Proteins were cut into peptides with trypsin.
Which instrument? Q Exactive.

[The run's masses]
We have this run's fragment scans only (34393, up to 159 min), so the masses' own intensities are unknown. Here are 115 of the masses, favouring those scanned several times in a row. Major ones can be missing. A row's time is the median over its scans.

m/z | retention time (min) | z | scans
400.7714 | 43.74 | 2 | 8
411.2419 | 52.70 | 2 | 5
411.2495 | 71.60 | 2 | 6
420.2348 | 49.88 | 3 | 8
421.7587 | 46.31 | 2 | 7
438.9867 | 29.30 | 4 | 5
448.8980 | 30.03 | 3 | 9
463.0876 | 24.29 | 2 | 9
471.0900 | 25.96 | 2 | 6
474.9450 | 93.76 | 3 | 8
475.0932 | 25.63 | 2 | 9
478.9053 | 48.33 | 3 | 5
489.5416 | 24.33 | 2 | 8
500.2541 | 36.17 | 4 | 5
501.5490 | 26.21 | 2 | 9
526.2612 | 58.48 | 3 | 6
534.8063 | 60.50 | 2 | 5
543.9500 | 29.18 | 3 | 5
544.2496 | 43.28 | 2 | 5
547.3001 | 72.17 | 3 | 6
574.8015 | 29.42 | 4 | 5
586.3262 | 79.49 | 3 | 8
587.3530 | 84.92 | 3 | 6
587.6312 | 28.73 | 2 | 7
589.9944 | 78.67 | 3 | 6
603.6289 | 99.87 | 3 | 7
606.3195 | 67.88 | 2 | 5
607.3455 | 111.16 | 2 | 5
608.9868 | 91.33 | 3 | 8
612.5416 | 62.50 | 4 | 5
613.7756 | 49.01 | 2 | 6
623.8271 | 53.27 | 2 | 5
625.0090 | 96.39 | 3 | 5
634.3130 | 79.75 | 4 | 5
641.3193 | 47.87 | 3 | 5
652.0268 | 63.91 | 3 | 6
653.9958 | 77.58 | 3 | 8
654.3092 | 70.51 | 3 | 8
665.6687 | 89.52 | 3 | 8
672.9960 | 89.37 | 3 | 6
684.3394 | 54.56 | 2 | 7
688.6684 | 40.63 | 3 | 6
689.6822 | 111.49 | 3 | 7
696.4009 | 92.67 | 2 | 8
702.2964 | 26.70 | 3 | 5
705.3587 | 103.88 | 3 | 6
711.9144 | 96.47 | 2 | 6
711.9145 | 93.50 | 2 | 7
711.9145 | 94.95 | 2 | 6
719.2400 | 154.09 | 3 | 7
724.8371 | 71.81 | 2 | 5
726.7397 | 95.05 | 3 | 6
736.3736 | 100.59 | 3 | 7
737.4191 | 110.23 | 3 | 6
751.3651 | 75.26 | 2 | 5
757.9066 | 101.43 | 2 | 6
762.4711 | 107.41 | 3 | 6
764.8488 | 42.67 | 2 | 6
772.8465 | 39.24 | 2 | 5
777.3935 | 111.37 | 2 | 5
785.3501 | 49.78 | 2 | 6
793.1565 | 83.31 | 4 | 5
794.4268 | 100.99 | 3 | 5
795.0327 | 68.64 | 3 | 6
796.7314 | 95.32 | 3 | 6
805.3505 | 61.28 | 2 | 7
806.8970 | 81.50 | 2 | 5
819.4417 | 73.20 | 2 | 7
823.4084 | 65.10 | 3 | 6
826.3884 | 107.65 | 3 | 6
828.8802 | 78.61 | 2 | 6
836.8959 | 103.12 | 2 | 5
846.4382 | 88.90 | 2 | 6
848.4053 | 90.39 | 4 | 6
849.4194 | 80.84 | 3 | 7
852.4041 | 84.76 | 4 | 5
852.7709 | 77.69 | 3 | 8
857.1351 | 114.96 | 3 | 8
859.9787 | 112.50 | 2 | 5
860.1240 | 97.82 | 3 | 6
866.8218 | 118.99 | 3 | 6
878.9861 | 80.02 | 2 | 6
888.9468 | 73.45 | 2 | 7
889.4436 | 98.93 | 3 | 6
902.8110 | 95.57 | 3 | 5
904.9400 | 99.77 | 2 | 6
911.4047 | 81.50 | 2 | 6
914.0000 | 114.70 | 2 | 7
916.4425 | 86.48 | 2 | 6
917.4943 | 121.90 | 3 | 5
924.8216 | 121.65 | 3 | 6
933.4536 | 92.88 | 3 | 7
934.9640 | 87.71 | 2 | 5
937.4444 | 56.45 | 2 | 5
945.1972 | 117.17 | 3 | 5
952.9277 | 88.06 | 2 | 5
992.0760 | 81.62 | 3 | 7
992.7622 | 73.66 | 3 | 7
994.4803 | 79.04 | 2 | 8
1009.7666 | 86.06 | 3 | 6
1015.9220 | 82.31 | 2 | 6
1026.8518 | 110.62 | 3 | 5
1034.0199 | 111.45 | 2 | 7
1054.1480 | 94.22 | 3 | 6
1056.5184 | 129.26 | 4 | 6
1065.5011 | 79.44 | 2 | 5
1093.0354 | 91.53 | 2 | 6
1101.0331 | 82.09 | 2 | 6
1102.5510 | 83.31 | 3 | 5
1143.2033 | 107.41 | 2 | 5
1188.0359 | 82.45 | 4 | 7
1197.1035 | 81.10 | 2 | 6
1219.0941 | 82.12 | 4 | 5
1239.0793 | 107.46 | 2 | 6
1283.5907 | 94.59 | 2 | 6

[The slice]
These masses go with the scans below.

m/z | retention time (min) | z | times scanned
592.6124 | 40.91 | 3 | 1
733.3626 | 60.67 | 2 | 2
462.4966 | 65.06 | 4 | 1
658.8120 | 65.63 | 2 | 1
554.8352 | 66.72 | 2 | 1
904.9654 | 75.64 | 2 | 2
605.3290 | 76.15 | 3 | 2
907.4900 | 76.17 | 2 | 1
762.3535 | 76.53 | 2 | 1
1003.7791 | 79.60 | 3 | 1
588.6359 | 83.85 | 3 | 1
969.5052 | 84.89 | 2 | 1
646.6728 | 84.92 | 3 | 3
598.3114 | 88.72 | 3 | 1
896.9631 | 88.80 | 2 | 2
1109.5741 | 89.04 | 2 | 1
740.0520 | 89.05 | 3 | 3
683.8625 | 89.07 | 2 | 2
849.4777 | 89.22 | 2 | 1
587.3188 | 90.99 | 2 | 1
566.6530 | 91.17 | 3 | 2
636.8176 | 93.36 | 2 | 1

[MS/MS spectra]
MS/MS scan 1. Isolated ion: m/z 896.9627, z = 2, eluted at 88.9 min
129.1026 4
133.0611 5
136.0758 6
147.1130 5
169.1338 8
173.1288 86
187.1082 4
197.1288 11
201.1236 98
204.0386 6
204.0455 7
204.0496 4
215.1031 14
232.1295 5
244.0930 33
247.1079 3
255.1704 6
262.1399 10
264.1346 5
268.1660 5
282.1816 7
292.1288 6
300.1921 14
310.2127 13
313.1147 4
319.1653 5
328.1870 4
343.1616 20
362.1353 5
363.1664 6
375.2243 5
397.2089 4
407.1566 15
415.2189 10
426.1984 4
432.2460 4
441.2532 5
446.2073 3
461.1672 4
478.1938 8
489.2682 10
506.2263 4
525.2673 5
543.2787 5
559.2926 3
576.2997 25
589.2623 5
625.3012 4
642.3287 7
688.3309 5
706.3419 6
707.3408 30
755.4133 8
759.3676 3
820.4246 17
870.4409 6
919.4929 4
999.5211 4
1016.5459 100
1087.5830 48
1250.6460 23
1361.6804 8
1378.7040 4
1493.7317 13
Annotation: 147.1130 [y1], 262.1399 [y2], 375.2243 [y3], 489.2682 [y4], 576.2997 [y5], 707.3408 [y6], 820.4246 [y7], 919.4929 [y8], 1016.5459 [y9], 1087.5830 [y10], 1250.6460 [y11], 1378.7040 [y12], 1493.7317 [y13], 201.1236 [b2], 300.1921 [b3], 415.2189 [b4], 543.2787 [b5], 706.3419 [b6], 129.1026 [y1-H2O], 999.5211 [y9-NH3], 1361.6804 [y12-NH3], 282.1816 [b3-H2O], 397.2089 [b4-H2O], 525.2673 [b5-H2O], 688.3309 [b6-H2O], 759.3676 [b7-H2O], 173.1288 [a2], 169.1338 [int. PV-CO], 187.1082 [int. VD-CO], 197.1288 [int. PV], 215.1031 [int. VD], 244.0930 [int. DQ], 264.1346 [int. QY-CO], 268.1660 [int. APV], 292.1288 [int. QY], 310.2127 [int. PVI], 328.1870 [int. LVD], 343.1616 [int. VDQ], 363.1664 [int. QYA], 407.1566 [int. DQY], 441.2532 [int. PVIM], 446.2073 [int. IMSN], 478.1938 [int. DQYA], 506.2263 [int. VDQY], 642.3287 [int. PVIMSN], 136.0758 [immonium Y]
Best candidate: SLVDQYAPVIMSNIDK (confident)

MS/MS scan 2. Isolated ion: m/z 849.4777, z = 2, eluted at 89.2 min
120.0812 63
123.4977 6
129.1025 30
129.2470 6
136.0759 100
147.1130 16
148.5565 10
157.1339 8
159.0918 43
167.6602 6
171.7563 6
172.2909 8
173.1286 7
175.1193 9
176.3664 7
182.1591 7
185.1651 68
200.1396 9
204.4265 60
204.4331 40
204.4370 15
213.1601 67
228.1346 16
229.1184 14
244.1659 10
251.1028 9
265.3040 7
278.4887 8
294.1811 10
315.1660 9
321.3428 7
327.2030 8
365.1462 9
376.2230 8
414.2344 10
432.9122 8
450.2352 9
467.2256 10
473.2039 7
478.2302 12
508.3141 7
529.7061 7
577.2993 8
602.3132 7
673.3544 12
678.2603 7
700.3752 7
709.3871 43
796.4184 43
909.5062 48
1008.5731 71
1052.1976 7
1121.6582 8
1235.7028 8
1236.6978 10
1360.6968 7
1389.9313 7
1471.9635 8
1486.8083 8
Annotation: 147.1130 [y1], 294.1811 [y2], 508.3141 [y4], 709.3871 [y7], 796.4184 [y8], 909.5062 [y9], 1008.5731 [y10], 1121.6582 [y11], 1235.7028 [y12], 213.1601 [b2], 376.2230 [b3], 577.2993 [b5], 129.1025 [y1-H2O], 673.3544 [b6-NH3], 185.1651 [a2], 200.1396 [int. NI-CO], 228.1346 [int. NI], 251.1028 [int. YS], 315.1660 [int. SNI], 327.2030 [int. NIV], 365.1462 [int. YSN], 414.2344 [int. SNIV], 478.2302 [int. LYSN], 120.0812 [immonium F], 136.0759 [immonium Y], 1236.6978 [y12 isotope]
Best candidate: VLYSNIVLSGGSTLFK (confident)

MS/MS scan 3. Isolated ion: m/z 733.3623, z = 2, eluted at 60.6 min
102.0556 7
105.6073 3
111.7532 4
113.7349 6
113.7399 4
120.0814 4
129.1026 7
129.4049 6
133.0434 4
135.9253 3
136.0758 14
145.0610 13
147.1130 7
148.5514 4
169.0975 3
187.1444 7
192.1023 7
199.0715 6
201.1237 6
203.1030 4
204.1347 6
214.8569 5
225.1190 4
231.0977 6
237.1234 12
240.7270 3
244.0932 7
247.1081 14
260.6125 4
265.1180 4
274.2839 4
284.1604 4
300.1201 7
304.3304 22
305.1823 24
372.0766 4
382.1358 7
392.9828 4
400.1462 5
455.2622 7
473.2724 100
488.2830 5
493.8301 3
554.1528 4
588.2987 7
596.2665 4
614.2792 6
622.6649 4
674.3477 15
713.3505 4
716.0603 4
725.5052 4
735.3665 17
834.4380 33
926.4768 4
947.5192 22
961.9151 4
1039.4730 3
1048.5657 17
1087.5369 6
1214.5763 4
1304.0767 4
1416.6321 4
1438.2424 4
Annotation: 147.1130 [y1], 204.1347 [y2], 305.1823 [y3], 473.2724 [y5], 588.2987 [y6], 735.3665 [y7], 834.4380 [y8], 947.5192 [y9], 1048.5657 [y10], 145.0610 [b2], 129.1026 [y1-H2O], 455.2622 [y5-H2O], 400.1462 [b5-H2O], 614.2792 [b7-H2O], 713.3505 [b8-H2O], 169.0975 [int. PA], 203.1030 [int. ET-CO], 231.0977 [int. ET], 102.0556 [immonium E], 120.0814 [immonium F]
Best candidate: GSGSETLVFDPATGK (confident)

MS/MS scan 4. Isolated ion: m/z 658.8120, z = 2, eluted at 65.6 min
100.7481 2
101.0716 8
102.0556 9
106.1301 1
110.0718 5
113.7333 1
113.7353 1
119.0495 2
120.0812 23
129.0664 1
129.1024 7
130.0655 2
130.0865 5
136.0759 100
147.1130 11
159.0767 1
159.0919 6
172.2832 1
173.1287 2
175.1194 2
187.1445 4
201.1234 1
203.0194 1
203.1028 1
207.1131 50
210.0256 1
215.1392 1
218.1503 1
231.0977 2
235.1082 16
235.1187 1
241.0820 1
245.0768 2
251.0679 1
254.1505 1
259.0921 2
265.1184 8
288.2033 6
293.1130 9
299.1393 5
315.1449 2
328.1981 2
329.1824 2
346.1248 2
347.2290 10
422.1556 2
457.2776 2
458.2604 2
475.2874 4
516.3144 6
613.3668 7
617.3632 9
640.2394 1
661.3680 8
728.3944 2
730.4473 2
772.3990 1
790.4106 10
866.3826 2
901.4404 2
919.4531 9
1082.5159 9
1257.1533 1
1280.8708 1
Annotation: 147.1130 [y1], 347.2290 [y3], 475.2874 [y4], 661.3680 [y5], 790.4106 [y6], 919.4531 [y7], 1082.5159 [y8], 235.1082 [b2], 129.1024 [y1-H2O], 130.0865 [y1-NH3], 457.2776 [y4-H2O], 458.2604 [y4-NH3], 772.3990 [y6-H2O], 901.4404 [y7-H2O], 207.1131 [a2], 173.1287 [int. SL-CO], 201.1234 [int. SL], 231.0977 [int. EE-CO], 241.0820 [int. EE-H2O], 259.0921 [int. EE], 265.1184 [int. YE-CO], 293.1130 [int. YE], 315.1449 [int. WQ], 329.1824 [int. QSL], 422.1556 [int. YEE], 101.0716 [immonium Q], 102.0556 [immonium E], 136.0759 [immonium Y], 159.0919 [immonium W]
Best candidate: AYYEEWQSLK (confident)

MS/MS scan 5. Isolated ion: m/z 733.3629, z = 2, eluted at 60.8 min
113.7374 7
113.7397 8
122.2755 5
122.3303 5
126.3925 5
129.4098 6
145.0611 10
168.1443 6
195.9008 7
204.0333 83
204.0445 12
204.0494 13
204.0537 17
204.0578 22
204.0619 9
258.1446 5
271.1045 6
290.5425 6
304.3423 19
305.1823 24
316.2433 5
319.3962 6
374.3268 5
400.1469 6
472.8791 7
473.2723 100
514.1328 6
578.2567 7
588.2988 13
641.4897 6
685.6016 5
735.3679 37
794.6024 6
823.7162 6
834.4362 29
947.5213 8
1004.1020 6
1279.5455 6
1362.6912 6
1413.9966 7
The same precursor as scan 3 and at about the same time. Shared peaks include that scan's b2, y3, y5, y6, y7, y8 and y9.
Annotation: 305.1823 [y3], 473.2723 [y5], 588.2988 [y6], 735.3679 [y7], 834.4362 [y8], 947.5213 [y9], 145.0611 [b2], 271.1045 [b4-H2O], 400.1469 [b5-H2O]
Best candidate: GSGSETLVFDPATGK (confident)

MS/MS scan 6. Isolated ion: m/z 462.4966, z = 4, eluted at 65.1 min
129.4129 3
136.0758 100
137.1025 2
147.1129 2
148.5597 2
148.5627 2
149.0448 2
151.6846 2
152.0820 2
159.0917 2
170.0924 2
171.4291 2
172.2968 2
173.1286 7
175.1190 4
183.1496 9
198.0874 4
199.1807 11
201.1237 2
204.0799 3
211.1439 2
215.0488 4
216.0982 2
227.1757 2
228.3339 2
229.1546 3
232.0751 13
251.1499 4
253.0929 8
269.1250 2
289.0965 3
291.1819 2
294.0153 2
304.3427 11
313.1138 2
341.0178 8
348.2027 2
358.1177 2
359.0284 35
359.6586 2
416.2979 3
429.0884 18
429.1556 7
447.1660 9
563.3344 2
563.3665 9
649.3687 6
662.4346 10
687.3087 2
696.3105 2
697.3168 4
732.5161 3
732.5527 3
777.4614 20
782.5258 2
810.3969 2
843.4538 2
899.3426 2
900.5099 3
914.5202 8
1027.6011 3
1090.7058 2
Annotation: 147.1129 [y1], 416.2979 [y3], 563.3665 [y4], 662.4346 [y5], 777.4614 [y6], 914.5202 [y7], 1027.6011 [y8], 232.0751 [b2], 447.1660 [b4], 429.1556 [b4-H2O], 204.0799 [a2], 173.1286 [int. SI-CO], 183.1496 [int. PL-CO], 198.0874 [int. QS-H2O], 201.1237 [int. SI], 211.1439 [int. PL], 216.0982 [int. QS], 251.1499 [int. LH], 253.0929 [int. HD], 289.0965 [int. C(cam)Q], 348.2027 [int. PLH], 136.0758 [immonium Y]
Best candidate: AC(cam)QSIYPLHDVFIRK (confident)

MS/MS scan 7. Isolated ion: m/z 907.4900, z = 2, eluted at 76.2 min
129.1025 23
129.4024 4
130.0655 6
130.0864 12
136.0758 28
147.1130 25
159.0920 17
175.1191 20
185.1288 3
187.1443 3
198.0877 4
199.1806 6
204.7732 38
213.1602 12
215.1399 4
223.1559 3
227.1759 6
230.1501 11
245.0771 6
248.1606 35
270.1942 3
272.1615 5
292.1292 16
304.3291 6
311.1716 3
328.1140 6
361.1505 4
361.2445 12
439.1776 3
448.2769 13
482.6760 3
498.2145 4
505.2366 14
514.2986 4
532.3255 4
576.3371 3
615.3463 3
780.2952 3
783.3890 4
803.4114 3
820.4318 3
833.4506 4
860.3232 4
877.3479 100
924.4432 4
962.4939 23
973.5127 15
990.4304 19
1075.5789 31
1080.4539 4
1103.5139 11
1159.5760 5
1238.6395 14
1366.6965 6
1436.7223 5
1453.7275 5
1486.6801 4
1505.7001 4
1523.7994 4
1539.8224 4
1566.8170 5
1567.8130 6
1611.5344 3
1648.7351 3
Annotation: 147.1130 [y1], 248.1606 [y2], 361.2445 [y3], 448.2769 [y4], 576.3371 [y5], 270.1942 [b2], 532.3255 [b4], 833.4506 [b7], 962.4939 [b8], 1075.5789 [b9], 1238.6395 [b10], 1366.6965 [b11], 1453.7275 [b12], 1566.8170 [b13], 129.1025 [y1-H2O], 130.0864 [y1-NH3], 230.1501 [y2-H2O], 820.4318 [y14-H2O(2+)], 136.0758 [immonium Y], 1567.8130 [b13 isotope]
Best candidate: RLYVTEAELYQSLTK (confident)

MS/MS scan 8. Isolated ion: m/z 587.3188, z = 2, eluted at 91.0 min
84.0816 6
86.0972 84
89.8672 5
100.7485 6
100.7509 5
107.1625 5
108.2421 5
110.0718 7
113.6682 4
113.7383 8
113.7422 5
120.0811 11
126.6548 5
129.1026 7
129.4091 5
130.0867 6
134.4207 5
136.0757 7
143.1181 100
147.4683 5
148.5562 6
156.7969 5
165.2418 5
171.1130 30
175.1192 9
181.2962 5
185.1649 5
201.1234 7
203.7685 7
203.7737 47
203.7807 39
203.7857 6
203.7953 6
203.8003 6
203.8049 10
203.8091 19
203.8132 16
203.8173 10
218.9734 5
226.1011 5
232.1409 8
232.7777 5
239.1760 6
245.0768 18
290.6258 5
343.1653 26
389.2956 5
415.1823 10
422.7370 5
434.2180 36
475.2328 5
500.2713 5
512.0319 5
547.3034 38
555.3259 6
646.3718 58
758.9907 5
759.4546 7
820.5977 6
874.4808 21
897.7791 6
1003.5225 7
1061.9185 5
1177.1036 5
Annotation: 175.1192 [y1], 232.1409 [y2], 434.2180 [y4], 547.3034 [y5], 646.3718 [y6], 759.4546 [y7], 874.4808 [y8], 1003.5225 [y9], 171.1130 [b2], 415.1823 [b4], 143.1181 [a2], 245.0768 [int. ED], 86.0972 [immonium L/I]
Best candidate: GLEDIVLAMGR (confident)

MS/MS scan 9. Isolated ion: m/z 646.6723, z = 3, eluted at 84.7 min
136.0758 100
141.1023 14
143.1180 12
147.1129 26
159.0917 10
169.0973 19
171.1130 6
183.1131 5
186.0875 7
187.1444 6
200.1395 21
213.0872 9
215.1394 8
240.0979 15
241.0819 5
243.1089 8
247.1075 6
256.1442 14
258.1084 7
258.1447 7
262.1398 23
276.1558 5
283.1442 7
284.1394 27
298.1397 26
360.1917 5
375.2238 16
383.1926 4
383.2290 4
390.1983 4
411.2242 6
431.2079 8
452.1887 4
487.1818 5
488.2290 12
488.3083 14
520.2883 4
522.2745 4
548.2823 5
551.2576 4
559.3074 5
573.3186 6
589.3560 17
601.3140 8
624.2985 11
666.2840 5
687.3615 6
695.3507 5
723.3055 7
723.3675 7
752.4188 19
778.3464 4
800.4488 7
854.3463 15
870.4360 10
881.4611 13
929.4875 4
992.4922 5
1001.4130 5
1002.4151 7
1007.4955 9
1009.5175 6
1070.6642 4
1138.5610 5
Annotation: 147.1129 [y1], 262.1398 [y2], 375.2238 [y3], 488.3083 [y4], 589.3560 [y5], 752.4188 [y6], 881.4611 [y7], 1009.5175 [y8], 1138.5610 [y9], 200.1395 [b2], 687.3615 [b6], 800.4488 [b7], 929.4875 [b8], 992.4922 [y8-NH3], 183.1131 [b2-NH3], 143.1180 [int. GI-CO], 171.1130 [int. GI], 187.1444 [int. TL-CO], 215.1394 [int. TL], 240.0979 [int. EQ-H2O], 256.1442 [int. PW-CO], 258.1084 [int. EQ], 284.1394 [int. PW], 431.2079 [int. PWF], 488.2290 [int. PWFG], 601.3140 [int. PWFGI], 136.0758 [immonium Y], 159.0917 [immonium W]
Best candidate: AKPWFGIEQEYTLLDK (confident)

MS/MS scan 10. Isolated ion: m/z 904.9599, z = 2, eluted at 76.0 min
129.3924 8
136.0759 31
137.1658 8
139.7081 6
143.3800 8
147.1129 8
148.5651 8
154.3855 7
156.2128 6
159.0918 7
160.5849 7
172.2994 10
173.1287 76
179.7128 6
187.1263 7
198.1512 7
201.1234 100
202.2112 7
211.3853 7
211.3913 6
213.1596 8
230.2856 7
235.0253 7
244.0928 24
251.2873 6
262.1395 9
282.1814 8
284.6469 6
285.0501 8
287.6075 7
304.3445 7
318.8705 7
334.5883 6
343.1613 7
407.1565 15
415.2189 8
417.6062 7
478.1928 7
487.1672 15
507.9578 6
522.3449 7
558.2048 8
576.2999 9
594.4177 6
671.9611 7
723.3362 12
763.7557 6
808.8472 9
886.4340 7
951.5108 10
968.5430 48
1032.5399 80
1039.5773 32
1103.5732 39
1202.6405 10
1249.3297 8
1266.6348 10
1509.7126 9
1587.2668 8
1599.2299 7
Relative to scan 1, the neutral mass is about 15.99 Da heavier. Recurring here: scan 1's b2, b4, y1, y2 and y5. Shifted by that mass: that scan's y6 to 723.3362, y9 to 1032.5399, y10 to 1103.5732, y11 to 1266.6348, y13 to 1509.7126.
Annotation: 147.1129 [y1], 262.1395 [y2], 576.2999 [y5], 723.3362 [y6], 1032.5399 [y9], 1103.5732 [y10], 1266.6348 [y11], 1509.7126 [y13], 201.1234 [b2], 415.2189 [b4], 968.5430 [y9-CH4SO], 1039.5773 [y10-CH4SO], 1202.6405 [y11-CH4SO], 282.1814 [b3-H2O], 173.1287 [a2], 213.1596 [int. LV], 244.0928 [int. DQ], 343.1613 [int. VDQ], 407.1565 [int. DQY], 478.1928 [int. DQYA], 136.0759 [immonium Y]
Best candidate: SLVDQYAPVIM(ox)SNIDK (confident)

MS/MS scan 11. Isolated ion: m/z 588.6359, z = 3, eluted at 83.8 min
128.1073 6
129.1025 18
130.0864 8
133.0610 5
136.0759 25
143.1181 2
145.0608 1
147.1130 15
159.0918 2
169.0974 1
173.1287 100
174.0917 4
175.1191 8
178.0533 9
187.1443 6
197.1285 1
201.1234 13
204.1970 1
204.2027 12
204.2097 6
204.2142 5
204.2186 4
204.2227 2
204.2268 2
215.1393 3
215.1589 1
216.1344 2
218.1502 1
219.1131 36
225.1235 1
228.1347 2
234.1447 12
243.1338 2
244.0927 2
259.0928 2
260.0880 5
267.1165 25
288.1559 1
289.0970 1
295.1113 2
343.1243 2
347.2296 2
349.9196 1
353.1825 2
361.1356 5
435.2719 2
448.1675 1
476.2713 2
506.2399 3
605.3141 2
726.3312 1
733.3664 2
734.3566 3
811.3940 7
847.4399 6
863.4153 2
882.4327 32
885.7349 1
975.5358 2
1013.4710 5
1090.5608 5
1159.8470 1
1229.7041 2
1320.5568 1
Annotation: 147.1130 [y1], 234.1447 [y2], 347.2296 [y3], 476.2713 [y4], 605.3141 [y5], 734.3566 [y6], 847.4399 [y7], 975.5358 [y8], 1090.5608 [y9], 201.1234 [b2], 288.1559 [b3], 129.1025 [y1-H2O], 130.0864 [y1-NH3], 216.1344 [y2-H2O], 173.1287 [a2], 260.0880 [int. SGN(deam)], 361.1356 [int. SGN(deam)T]
Best candidate: SLSGN(deam)TLDKLEEELSK (fairly confident)

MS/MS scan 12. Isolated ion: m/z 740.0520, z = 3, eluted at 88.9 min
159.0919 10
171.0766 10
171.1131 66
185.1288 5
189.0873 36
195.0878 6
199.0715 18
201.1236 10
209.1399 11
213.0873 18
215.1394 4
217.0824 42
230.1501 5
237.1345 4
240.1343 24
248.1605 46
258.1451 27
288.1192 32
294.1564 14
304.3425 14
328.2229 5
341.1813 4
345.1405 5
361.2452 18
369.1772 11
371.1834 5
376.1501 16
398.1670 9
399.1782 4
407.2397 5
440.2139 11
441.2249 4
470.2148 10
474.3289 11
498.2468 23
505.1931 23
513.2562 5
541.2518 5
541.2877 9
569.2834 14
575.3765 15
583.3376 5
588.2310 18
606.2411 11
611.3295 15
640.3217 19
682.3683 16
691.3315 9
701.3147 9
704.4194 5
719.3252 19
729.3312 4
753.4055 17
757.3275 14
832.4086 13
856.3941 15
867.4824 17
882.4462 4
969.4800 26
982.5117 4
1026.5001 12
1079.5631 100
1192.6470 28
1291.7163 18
Annotation: 248.1605 [y2], 361.2452 [y3], 474.3289 [y4], 575.3765 [y5], 704.4194 [y6], 867.4824 [y7], 982.5117 [y8], 1079.5631 [y9], 1192.6470 [y10], 1291.7163 [y11], 171.1131 [b2], 258.1451 [b3], 1026.5001 [b11], 240.1343 [b3-H2O], 369.1772 [b4-H2O], 440.2139 [b5-H2O], 230.1501 [a3], 189.0873 [int. SE-CO], 195.0878 [int. GH], 199.0715 [int. SE-H2O], 201.1236 [int. LS], 209.1399 [int. HV-CO], 213.0873 [int. PD], 215.1394 [int. TL], 217.0824 [int. SE], 237.1345 [int. HV], 288.1192 [int. SEA], 294.1564 [int. GHV], 328.2229 [int. TLL], 376.1501 [int. PDY], 399.1782 [int. GFGH], 407.2397 [int. GHVI], 441.2249 [int. FGHV], 505.1931 [int. PDYE], 606.2411 [int. PDYET], 719.3252 [int. PDYETL]
Best candidate: GLSEAAGFGHVIPDYETLLTK (confident)

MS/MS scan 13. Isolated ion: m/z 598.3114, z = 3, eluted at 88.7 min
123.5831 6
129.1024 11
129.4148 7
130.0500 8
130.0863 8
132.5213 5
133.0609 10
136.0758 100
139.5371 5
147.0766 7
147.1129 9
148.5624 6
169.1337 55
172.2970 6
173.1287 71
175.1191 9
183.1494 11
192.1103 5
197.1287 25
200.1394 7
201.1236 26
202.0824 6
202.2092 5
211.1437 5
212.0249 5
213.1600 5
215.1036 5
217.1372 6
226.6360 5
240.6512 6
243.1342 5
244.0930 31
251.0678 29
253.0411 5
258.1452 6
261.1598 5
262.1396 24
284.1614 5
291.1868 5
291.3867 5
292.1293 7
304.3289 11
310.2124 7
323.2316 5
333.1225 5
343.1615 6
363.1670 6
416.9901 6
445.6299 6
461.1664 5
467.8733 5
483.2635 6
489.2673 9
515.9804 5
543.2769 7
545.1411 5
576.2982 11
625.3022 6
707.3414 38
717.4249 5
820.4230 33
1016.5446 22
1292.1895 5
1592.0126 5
Same neutral mass as scan 1, at another charge and at about the same time. Recurring here: scan 1's b5, y1, y2, y4, y5, y6, y7 and y9.
Annotation: 147.1129 [y1], 262.1396 [y2], 489.2673 [y4], 576.2982 [y5], 707.3414 [y6], 820.4230 [y7], 1016.5446 [y9], 201.1236 [b2], 543.2769 [b5], 129.1024 [y1-H2O], 130.0863 [y1-NH3], 173.1287 [a2], 169.1337 [int. PV-CO], 197.1287 [int. PV], 202.0824 [int. SN], 213.1600 [int. LV], 215.1036 [int. VD], 244.0930 [int. DQ], 292.1293 [int. QY], 310.2124 [int. PVI], 333.1225 [int. MSN], 343.1615 [int. VDQ], 363.1670 [int. QYA], 136.0758 [immonium Y]
Best candidate: SLVDQYAPVIMSNIDK (confident)

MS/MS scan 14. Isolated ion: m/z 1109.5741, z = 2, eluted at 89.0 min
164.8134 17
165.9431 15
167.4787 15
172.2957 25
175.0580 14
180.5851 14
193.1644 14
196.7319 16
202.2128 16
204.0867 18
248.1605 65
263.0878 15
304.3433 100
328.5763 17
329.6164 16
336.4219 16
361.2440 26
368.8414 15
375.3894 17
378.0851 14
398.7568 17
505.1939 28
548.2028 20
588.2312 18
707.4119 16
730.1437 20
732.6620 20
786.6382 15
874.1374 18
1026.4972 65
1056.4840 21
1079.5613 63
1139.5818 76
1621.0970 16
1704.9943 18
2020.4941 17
The same neutral mass as scan 12, in a different charge state and at about the same time. The peaks in common include that scan's b11, y2, y3 and y9.
Annotation: 248.1605 [y2], 361.2440 [y3], 1079.5613 [y9], 1026.4972 [b11], 1139.5818 [b12], 505.1939 [int. PDYE]
Best candidate: GLSEAAGFGHVIPDYETLLTK (tentative)

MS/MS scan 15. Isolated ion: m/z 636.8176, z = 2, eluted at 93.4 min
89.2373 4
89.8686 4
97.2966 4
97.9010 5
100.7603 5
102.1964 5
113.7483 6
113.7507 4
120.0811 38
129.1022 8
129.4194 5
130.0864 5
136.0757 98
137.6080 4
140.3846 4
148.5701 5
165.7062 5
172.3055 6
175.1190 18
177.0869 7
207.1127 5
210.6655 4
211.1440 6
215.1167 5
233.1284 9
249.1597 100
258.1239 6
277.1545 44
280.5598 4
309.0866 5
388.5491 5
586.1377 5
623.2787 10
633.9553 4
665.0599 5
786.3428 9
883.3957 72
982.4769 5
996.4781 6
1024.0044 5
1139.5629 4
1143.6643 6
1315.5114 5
Annotation: 175.1190 [y1], 623.2787 [y4], 786.3428 [y5], 883.3957 [y6], 996.4781 [y7], 277.1545 [b2], 249.1597 [a2], 211.1440 [int. LP], 136.0757 [immonium Y]
Best candidate: IYLPYWMMR (confident)

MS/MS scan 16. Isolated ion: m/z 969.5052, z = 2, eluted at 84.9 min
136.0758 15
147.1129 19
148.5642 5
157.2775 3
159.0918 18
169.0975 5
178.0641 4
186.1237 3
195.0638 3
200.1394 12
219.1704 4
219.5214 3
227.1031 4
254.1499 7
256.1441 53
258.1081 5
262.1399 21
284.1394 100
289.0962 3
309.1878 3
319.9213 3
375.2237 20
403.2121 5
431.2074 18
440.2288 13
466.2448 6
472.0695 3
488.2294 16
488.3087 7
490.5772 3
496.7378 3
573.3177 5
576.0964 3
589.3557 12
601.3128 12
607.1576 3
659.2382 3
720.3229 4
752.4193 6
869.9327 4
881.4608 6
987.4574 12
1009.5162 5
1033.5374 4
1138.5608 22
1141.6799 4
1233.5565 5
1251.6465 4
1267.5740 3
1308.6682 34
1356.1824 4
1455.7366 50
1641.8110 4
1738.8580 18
Same neutral mass as scan 9, in a different charge state and at about the same time. Shared peaks include that scan's y2, y3, y4, y5, y6, y7, y8 and y9.
Annotation: 147.1129 [y1], 262.1399 [y2], 375.2237 [y3], 488.3087 [y4], 589.3557 [y5], 752.4193 [y6], 881.4608 [y7], 1009.5162 [y8], 1138.5608 [y9], 1251.6465 [y10], 1308.6682 [y11], 1455.7366 [y12], 1641.8110 [y13], 1738.8580 [y14], 869.9327 [y14(2+)], 200.1394 [b2], 466.2448 [b4-NH3], 256.1441 [int. PW-CO], 258.1081 [int. EQ], 284.1394 [int. PW], 431.2074 [int. PWF], 488.2294 [int. PWFG], 601.3128 [int. PWFGI], 136.0758 [immonium Y], 159.0918 [immonium W]
Best candidate: AKPWFGIEQEYTLLDK (confident)

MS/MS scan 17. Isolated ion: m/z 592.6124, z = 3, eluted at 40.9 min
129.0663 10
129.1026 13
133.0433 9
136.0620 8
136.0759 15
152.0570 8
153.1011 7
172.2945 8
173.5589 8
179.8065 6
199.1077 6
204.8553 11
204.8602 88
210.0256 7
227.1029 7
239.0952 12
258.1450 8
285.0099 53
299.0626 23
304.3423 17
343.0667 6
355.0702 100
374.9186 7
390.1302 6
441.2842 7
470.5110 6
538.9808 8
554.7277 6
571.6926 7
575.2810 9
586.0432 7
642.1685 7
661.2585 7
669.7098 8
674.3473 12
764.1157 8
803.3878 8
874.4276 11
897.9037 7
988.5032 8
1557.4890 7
Annotation: 575.2810 [y5], 674.3473 [y6], 803.3878 [y7], 874.4276 [y8], 661.2585 [b5], 129.1026 [y1-H2O], 258.1450 [y2-NH3], 133.0433 [immonium C(cam)]
Best candidate: QKC(cam)DELQAEVDNAQK (fairly confident)

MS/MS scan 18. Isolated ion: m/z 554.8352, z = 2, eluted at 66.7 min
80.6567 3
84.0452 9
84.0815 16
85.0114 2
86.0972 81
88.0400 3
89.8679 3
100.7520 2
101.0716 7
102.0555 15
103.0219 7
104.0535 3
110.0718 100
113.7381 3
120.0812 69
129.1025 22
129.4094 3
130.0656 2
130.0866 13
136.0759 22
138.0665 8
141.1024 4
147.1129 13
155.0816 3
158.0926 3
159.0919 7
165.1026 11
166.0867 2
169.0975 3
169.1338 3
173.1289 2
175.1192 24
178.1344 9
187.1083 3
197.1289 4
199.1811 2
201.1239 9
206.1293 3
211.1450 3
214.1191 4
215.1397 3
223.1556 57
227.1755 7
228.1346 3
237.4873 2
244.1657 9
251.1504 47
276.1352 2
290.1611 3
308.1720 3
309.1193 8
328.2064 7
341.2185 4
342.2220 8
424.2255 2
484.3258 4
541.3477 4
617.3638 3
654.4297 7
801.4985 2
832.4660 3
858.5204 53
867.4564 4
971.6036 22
Annotation: 175.1192 [y1], 484.3258 [y4], 541.3477 [y5], 654.4297 [y6], 801.4985 [y7], 858.5204 [y8], 971.6036 [y9], 251.1504 [b2], 308.1720 [b3], 158.0926 [y1-NH3], 290.1611 [b3-H2O], 223.1556 [a2], 155.0816 [int. GP], 169.1338 [int. PV-CO], 197.1289 [int. PV], 86.0972 [immonium L/I], 110.0718 [immonium H], 120.0812 [immonium F]
Best candidate: HLGFLGPVIR (confident)

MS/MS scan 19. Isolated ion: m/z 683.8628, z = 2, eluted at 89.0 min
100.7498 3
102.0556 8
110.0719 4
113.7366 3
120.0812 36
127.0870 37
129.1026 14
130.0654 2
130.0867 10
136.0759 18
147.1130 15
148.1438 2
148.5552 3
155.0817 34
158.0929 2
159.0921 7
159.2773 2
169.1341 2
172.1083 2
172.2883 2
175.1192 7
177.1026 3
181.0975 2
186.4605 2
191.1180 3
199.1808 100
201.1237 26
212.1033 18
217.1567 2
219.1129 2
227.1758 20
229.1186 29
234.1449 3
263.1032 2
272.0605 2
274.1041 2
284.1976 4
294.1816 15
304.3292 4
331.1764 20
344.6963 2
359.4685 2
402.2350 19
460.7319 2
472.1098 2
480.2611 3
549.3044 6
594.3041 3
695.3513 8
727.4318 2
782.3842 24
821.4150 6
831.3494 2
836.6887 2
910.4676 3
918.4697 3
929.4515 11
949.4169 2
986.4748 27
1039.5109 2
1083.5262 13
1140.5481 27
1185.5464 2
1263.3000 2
Annotation: 147.1130 [y1], 294.1816 [y2], 480.2611 [y3], 594.3041 [y4], 695.3513 [y5], 782.3842 [y6], 929.4515 [y7], 986.4748 [y8], 1083.5262 [y9], 1140.5481 [y10], 227.1758 [b2], 284.1976 [b3], 129.1026 [y1-H2O], 130.0867 [y1-NH3], 199.1808 [a2], 127.0870 [int. GP-CO], 155.0817 [int. GP], 212.1033 [int. GPG], 120.0812 [immonium F], 159.0921 [immonium W]
Best candidate: LIGPGFSTNWFK (confident)

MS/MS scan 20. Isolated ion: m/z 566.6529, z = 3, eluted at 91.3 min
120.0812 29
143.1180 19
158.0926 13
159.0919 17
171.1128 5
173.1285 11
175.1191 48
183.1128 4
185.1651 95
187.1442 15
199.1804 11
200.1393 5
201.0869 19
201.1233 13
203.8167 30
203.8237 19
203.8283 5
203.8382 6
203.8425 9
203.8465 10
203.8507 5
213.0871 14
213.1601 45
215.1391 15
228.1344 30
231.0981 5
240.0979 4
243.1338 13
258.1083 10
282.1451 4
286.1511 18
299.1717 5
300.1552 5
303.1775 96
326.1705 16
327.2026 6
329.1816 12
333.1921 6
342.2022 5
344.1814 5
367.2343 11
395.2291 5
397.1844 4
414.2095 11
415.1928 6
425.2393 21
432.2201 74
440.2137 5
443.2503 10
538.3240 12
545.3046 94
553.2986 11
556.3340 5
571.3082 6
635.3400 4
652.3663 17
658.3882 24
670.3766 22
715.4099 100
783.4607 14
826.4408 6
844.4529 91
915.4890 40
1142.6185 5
Annotation: 175.1191 [y1], 303.1775 [y2], 432.2201 [y3], 545.3046 [y4], 658.3882 [y5], 715.4099 [y6], 844.4529 [y7], 915.4890 [y8], 1142.6185 [y10], 213.1601 [b2], 342.2022 [b3], 443.2503 [b4], 556.3340 [b5], 670.3766 [b6], 783.4607 [b7], 158.0926 [y1-NH3], 286.1511 [y2-NH3], 414.2095 [y3-H2O], 415.1928 [y3-NH3], 826.4408 [y7-H2O], 425.2393 [b4-H2O], 538.3240 [b5-H2O], 652.3663 [b6-H2O], 185.1651 [a2], 143.1180 [int. GL-CO], 171.1128 [int. GL], 187.1442 [int. TI-CO], 200.1393 [int. IN-CO], 201.0869 [int. AE], 213.0871 [int. ET-H2O], 215.1391 [int. TI], 228.1344 [int. IN], 231.0981 [int. ET], 240.0979 [int. EQ-H2O], 243.1338 [int. LE], 258.1083 [int. EQ], 282.1451 [int. EGL-H2O], 299.1717 [int. NLA], 300.1552 [int. EGL], 326.1705 [int. LET-H2O], 329.1816 [int. TIN], 344.1814 [int. LET]
Best candidate: VLETINLAEGLIEQR (confident)

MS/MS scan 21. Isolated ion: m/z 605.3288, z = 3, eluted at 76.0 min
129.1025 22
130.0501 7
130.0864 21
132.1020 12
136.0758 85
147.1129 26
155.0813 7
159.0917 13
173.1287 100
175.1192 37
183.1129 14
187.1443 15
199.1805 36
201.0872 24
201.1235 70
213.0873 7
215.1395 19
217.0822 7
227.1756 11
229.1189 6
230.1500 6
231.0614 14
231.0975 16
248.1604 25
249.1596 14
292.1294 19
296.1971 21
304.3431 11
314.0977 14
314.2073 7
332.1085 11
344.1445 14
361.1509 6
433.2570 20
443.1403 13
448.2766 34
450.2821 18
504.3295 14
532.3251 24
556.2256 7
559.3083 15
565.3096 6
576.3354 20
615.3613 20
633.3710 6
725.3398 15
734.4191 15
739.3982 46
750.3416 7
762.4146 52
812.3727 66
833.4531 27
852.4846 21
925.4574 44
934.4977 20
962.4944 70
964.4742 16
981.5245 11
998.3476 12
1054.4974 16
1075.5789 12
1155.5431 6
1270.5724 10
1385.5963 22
Same neutral mass as scan 7, at another charge and at about the same time. Shared peaks include scan 7's b4, b7, b8, b9, y1, y2, y4 and y5.
Annotation: 147.1129 [y1], 248.1604 [y2], 448.2766 [y4], 576.3354 [y5], 739.3982 [y6], 852.4846 [y7], 981.5245 [y8], 433.2570 [b3], 532.3251 [b4], 633.3710 [b5], 762.4146 [b6], 833.4531 [b7], 962.4944 [b8], 1075.5789 [b9], 129.1025 [y1-H2O], 130.0864 [y1-NH3], 230.1500 [y2-H2O], 559.3083 [y5-NH3], 615.3613 [b5-H2O], 504.3295 [a4], 734.4191 [a6], 934.4977 [a8], 136.0758 [immonium Y]
Best candidate: RLYVTEAELYQSLTK (confident)
Likely co-fragmented peptide: ISLLDDTELSC(cam)DFKR (3+, m/z 604.63): 175.1192 [y1], 201.1235 [b2], 314.2073 [b3], 450.2821 [y3], 565.3096 [y4], 725.3398 [y5], 812.3727 [y6], 925.4574 [y7], 1054.4974 [y8], 1155.5431 [y9], 1270.5724 [y10], 1385.5963 [y11]

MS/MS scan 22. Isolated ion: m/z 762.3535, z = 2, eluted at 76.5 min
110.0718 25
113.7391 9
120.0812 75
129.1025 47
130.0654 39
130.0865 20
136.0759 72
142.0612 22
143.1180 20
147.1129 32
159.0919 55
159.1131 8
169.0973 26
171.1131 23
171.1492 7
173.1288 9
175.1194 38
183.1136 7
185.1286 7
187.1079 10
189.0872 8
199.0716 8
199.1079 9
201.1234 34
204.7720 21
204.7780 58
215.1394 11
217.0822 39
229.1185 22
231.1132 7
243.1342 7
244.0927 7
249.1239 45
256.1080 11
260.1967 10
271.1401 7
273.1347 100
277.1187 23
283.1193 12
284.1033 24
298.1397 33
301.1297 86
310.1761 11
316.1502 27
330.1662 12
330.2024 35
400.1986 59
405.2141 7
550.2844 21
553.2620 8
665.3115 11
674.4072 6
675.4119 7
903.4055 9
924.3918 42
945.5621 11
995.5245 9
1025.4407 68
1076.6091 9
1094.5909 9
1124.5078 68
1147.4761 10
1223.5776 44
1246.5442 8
Annotation: 175.1194 [y1], 550.2844 [y4], 665.3115 [y5], 924.3918 [y8], 1025.4407 [y9], 1124.5078 [y10], 1223.5776 [y11], 301.1297 [b2], 400.1986 [b3], 283.1193 [b2-H2O], 284.1033 [b2-NH3], 273.1347 [a2], 159.0919 [immonium W]
Best candidate: NWVVTGSDDMMLR (confident)

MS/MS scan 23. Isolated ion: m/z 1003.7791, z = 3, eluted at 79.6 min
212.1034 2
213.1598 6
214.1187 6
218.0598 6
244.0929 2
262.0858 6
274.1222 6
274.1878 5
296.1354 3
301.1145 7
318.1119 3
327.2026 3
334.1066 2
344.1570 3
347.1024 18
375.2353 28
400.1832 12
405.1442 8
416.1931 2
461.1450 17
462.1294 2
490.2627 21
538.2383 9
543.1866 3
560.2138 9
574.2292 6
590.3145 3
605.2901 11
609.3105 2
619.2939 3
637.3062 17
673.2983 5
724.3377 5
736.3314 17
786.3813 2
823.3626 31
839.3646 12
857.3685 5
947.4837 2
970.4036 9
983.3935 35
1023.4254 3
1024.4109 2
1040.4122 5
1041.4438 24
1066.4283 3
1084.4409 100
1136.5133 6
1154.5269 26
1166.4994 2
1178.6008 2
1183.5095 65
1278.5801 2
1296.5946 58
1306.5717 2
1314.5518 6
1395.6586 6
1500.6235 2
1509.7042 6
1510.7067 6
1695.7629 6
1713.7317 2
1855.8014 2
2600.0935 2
Annotation: 274.1878 [y2], 375.2353 [y3], 490.2627 [y4], 605.2901 [y5], 736.3314 [y6], 823.3626 [y7], 983.3935 [y8], 1084.4409 [y9], 1183.5095 [y10], 1296.5946 [y11], 1395.6586 [y12], 1509.7042 [y13], 1695.7629 [y15], 1855.8014 [y16], 296.1354 [b3], 538.2383 [b5], 637.3062 [b6], 724.3377 [b7], 839.3646 [b8], 970.4036 [b9], 1041.4438 [b10], 1154.5269 [b11], 1314.5518 [b12], 1500.6235 [b14], 1713.7317 [b16], 857.3685 [b16(2+)], 1066.4283 [y9-H2O], 1278.5801 [y11-H2O], 619.2939 [b6-H2O], 1023.4254 [b10-H2O], 1024.4109 [b10-NH3], 1136.5133 [b11-H2O], 609.3105 [a6], 213.1598 [int. VL], 214.1187 [int. NV], 218.0598 [int. C(cam)G], 244.0929 [int. EN], 262.0858 [int. TC(cam)], 274.1222 [int. LC(cam)], 301.1145 [int. GEN], 318.1119 [int. DMA], 327.2026 [int. NVL], 334.1066 [int. SDM], 344.1570 [int. TNQ], 347.1024 [int. C(cam)GE], 400.1832 [int. GENV], 405.1442 [int. SDMA], 461.1450 [int. C(cam)GEN], 1510.7067 [y13 isotope]
Best candidate: GHTNQVSDMALC(cam)GENVLVTC(cam)SMDDTVR (confident)

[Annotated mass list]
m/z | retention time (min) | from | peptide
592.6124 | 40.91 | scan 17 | QKC(cam)DELQAEVDNAQK
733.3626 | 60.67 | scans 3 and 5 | GSGSETLVFDPATGK
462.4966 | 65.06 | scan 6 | AC(cam)QSIYPLHDVFIRK
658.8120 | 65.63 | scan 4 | AYYEEWQSLK
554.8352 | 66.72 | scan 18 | HLGFLGPVIR
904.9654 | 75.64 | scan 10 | SLVDQYAPVIM(ox)SNIDK
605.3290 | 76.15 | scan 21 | RLYVTEAELYQSLTK
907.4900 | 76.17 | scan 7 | RLYVTEAELYQSLTK
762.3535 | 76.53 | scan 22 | NWVVTGSDDMMLR
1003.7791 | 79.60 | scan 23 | GHTNQVSDMALC(cam)GENVLVTC(cam)SMDDTVR
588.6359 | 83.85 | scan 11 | SLSGN(deam)TLDKLEEELSK
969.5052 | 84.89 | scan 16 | AKPWFGIEQEYTLLDK
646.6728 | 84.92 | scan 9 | AKPWFGIEQEYTLLDK
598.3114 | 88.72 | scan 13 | SLVDQYAPVIMSNIDK
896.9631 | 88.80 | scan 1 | SLVDQYAPVIMSNIDK
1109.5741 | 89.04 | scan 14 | GLSEAAGFGHVIPDYETLLTK (uncertain)
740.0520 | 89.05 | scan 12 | GLSEAAGFGHVIPDYETLLTK
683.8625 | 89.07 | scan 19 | LIGPGFSTNWFK
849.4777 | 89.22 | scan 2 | VLYSNIVLSGGSTLFK
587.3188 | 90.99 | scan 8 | GLEDIVLAMGR
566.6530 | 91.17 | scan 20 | VLETINLAEGLIEQR
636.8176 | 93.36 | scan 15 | IYLPYWMMR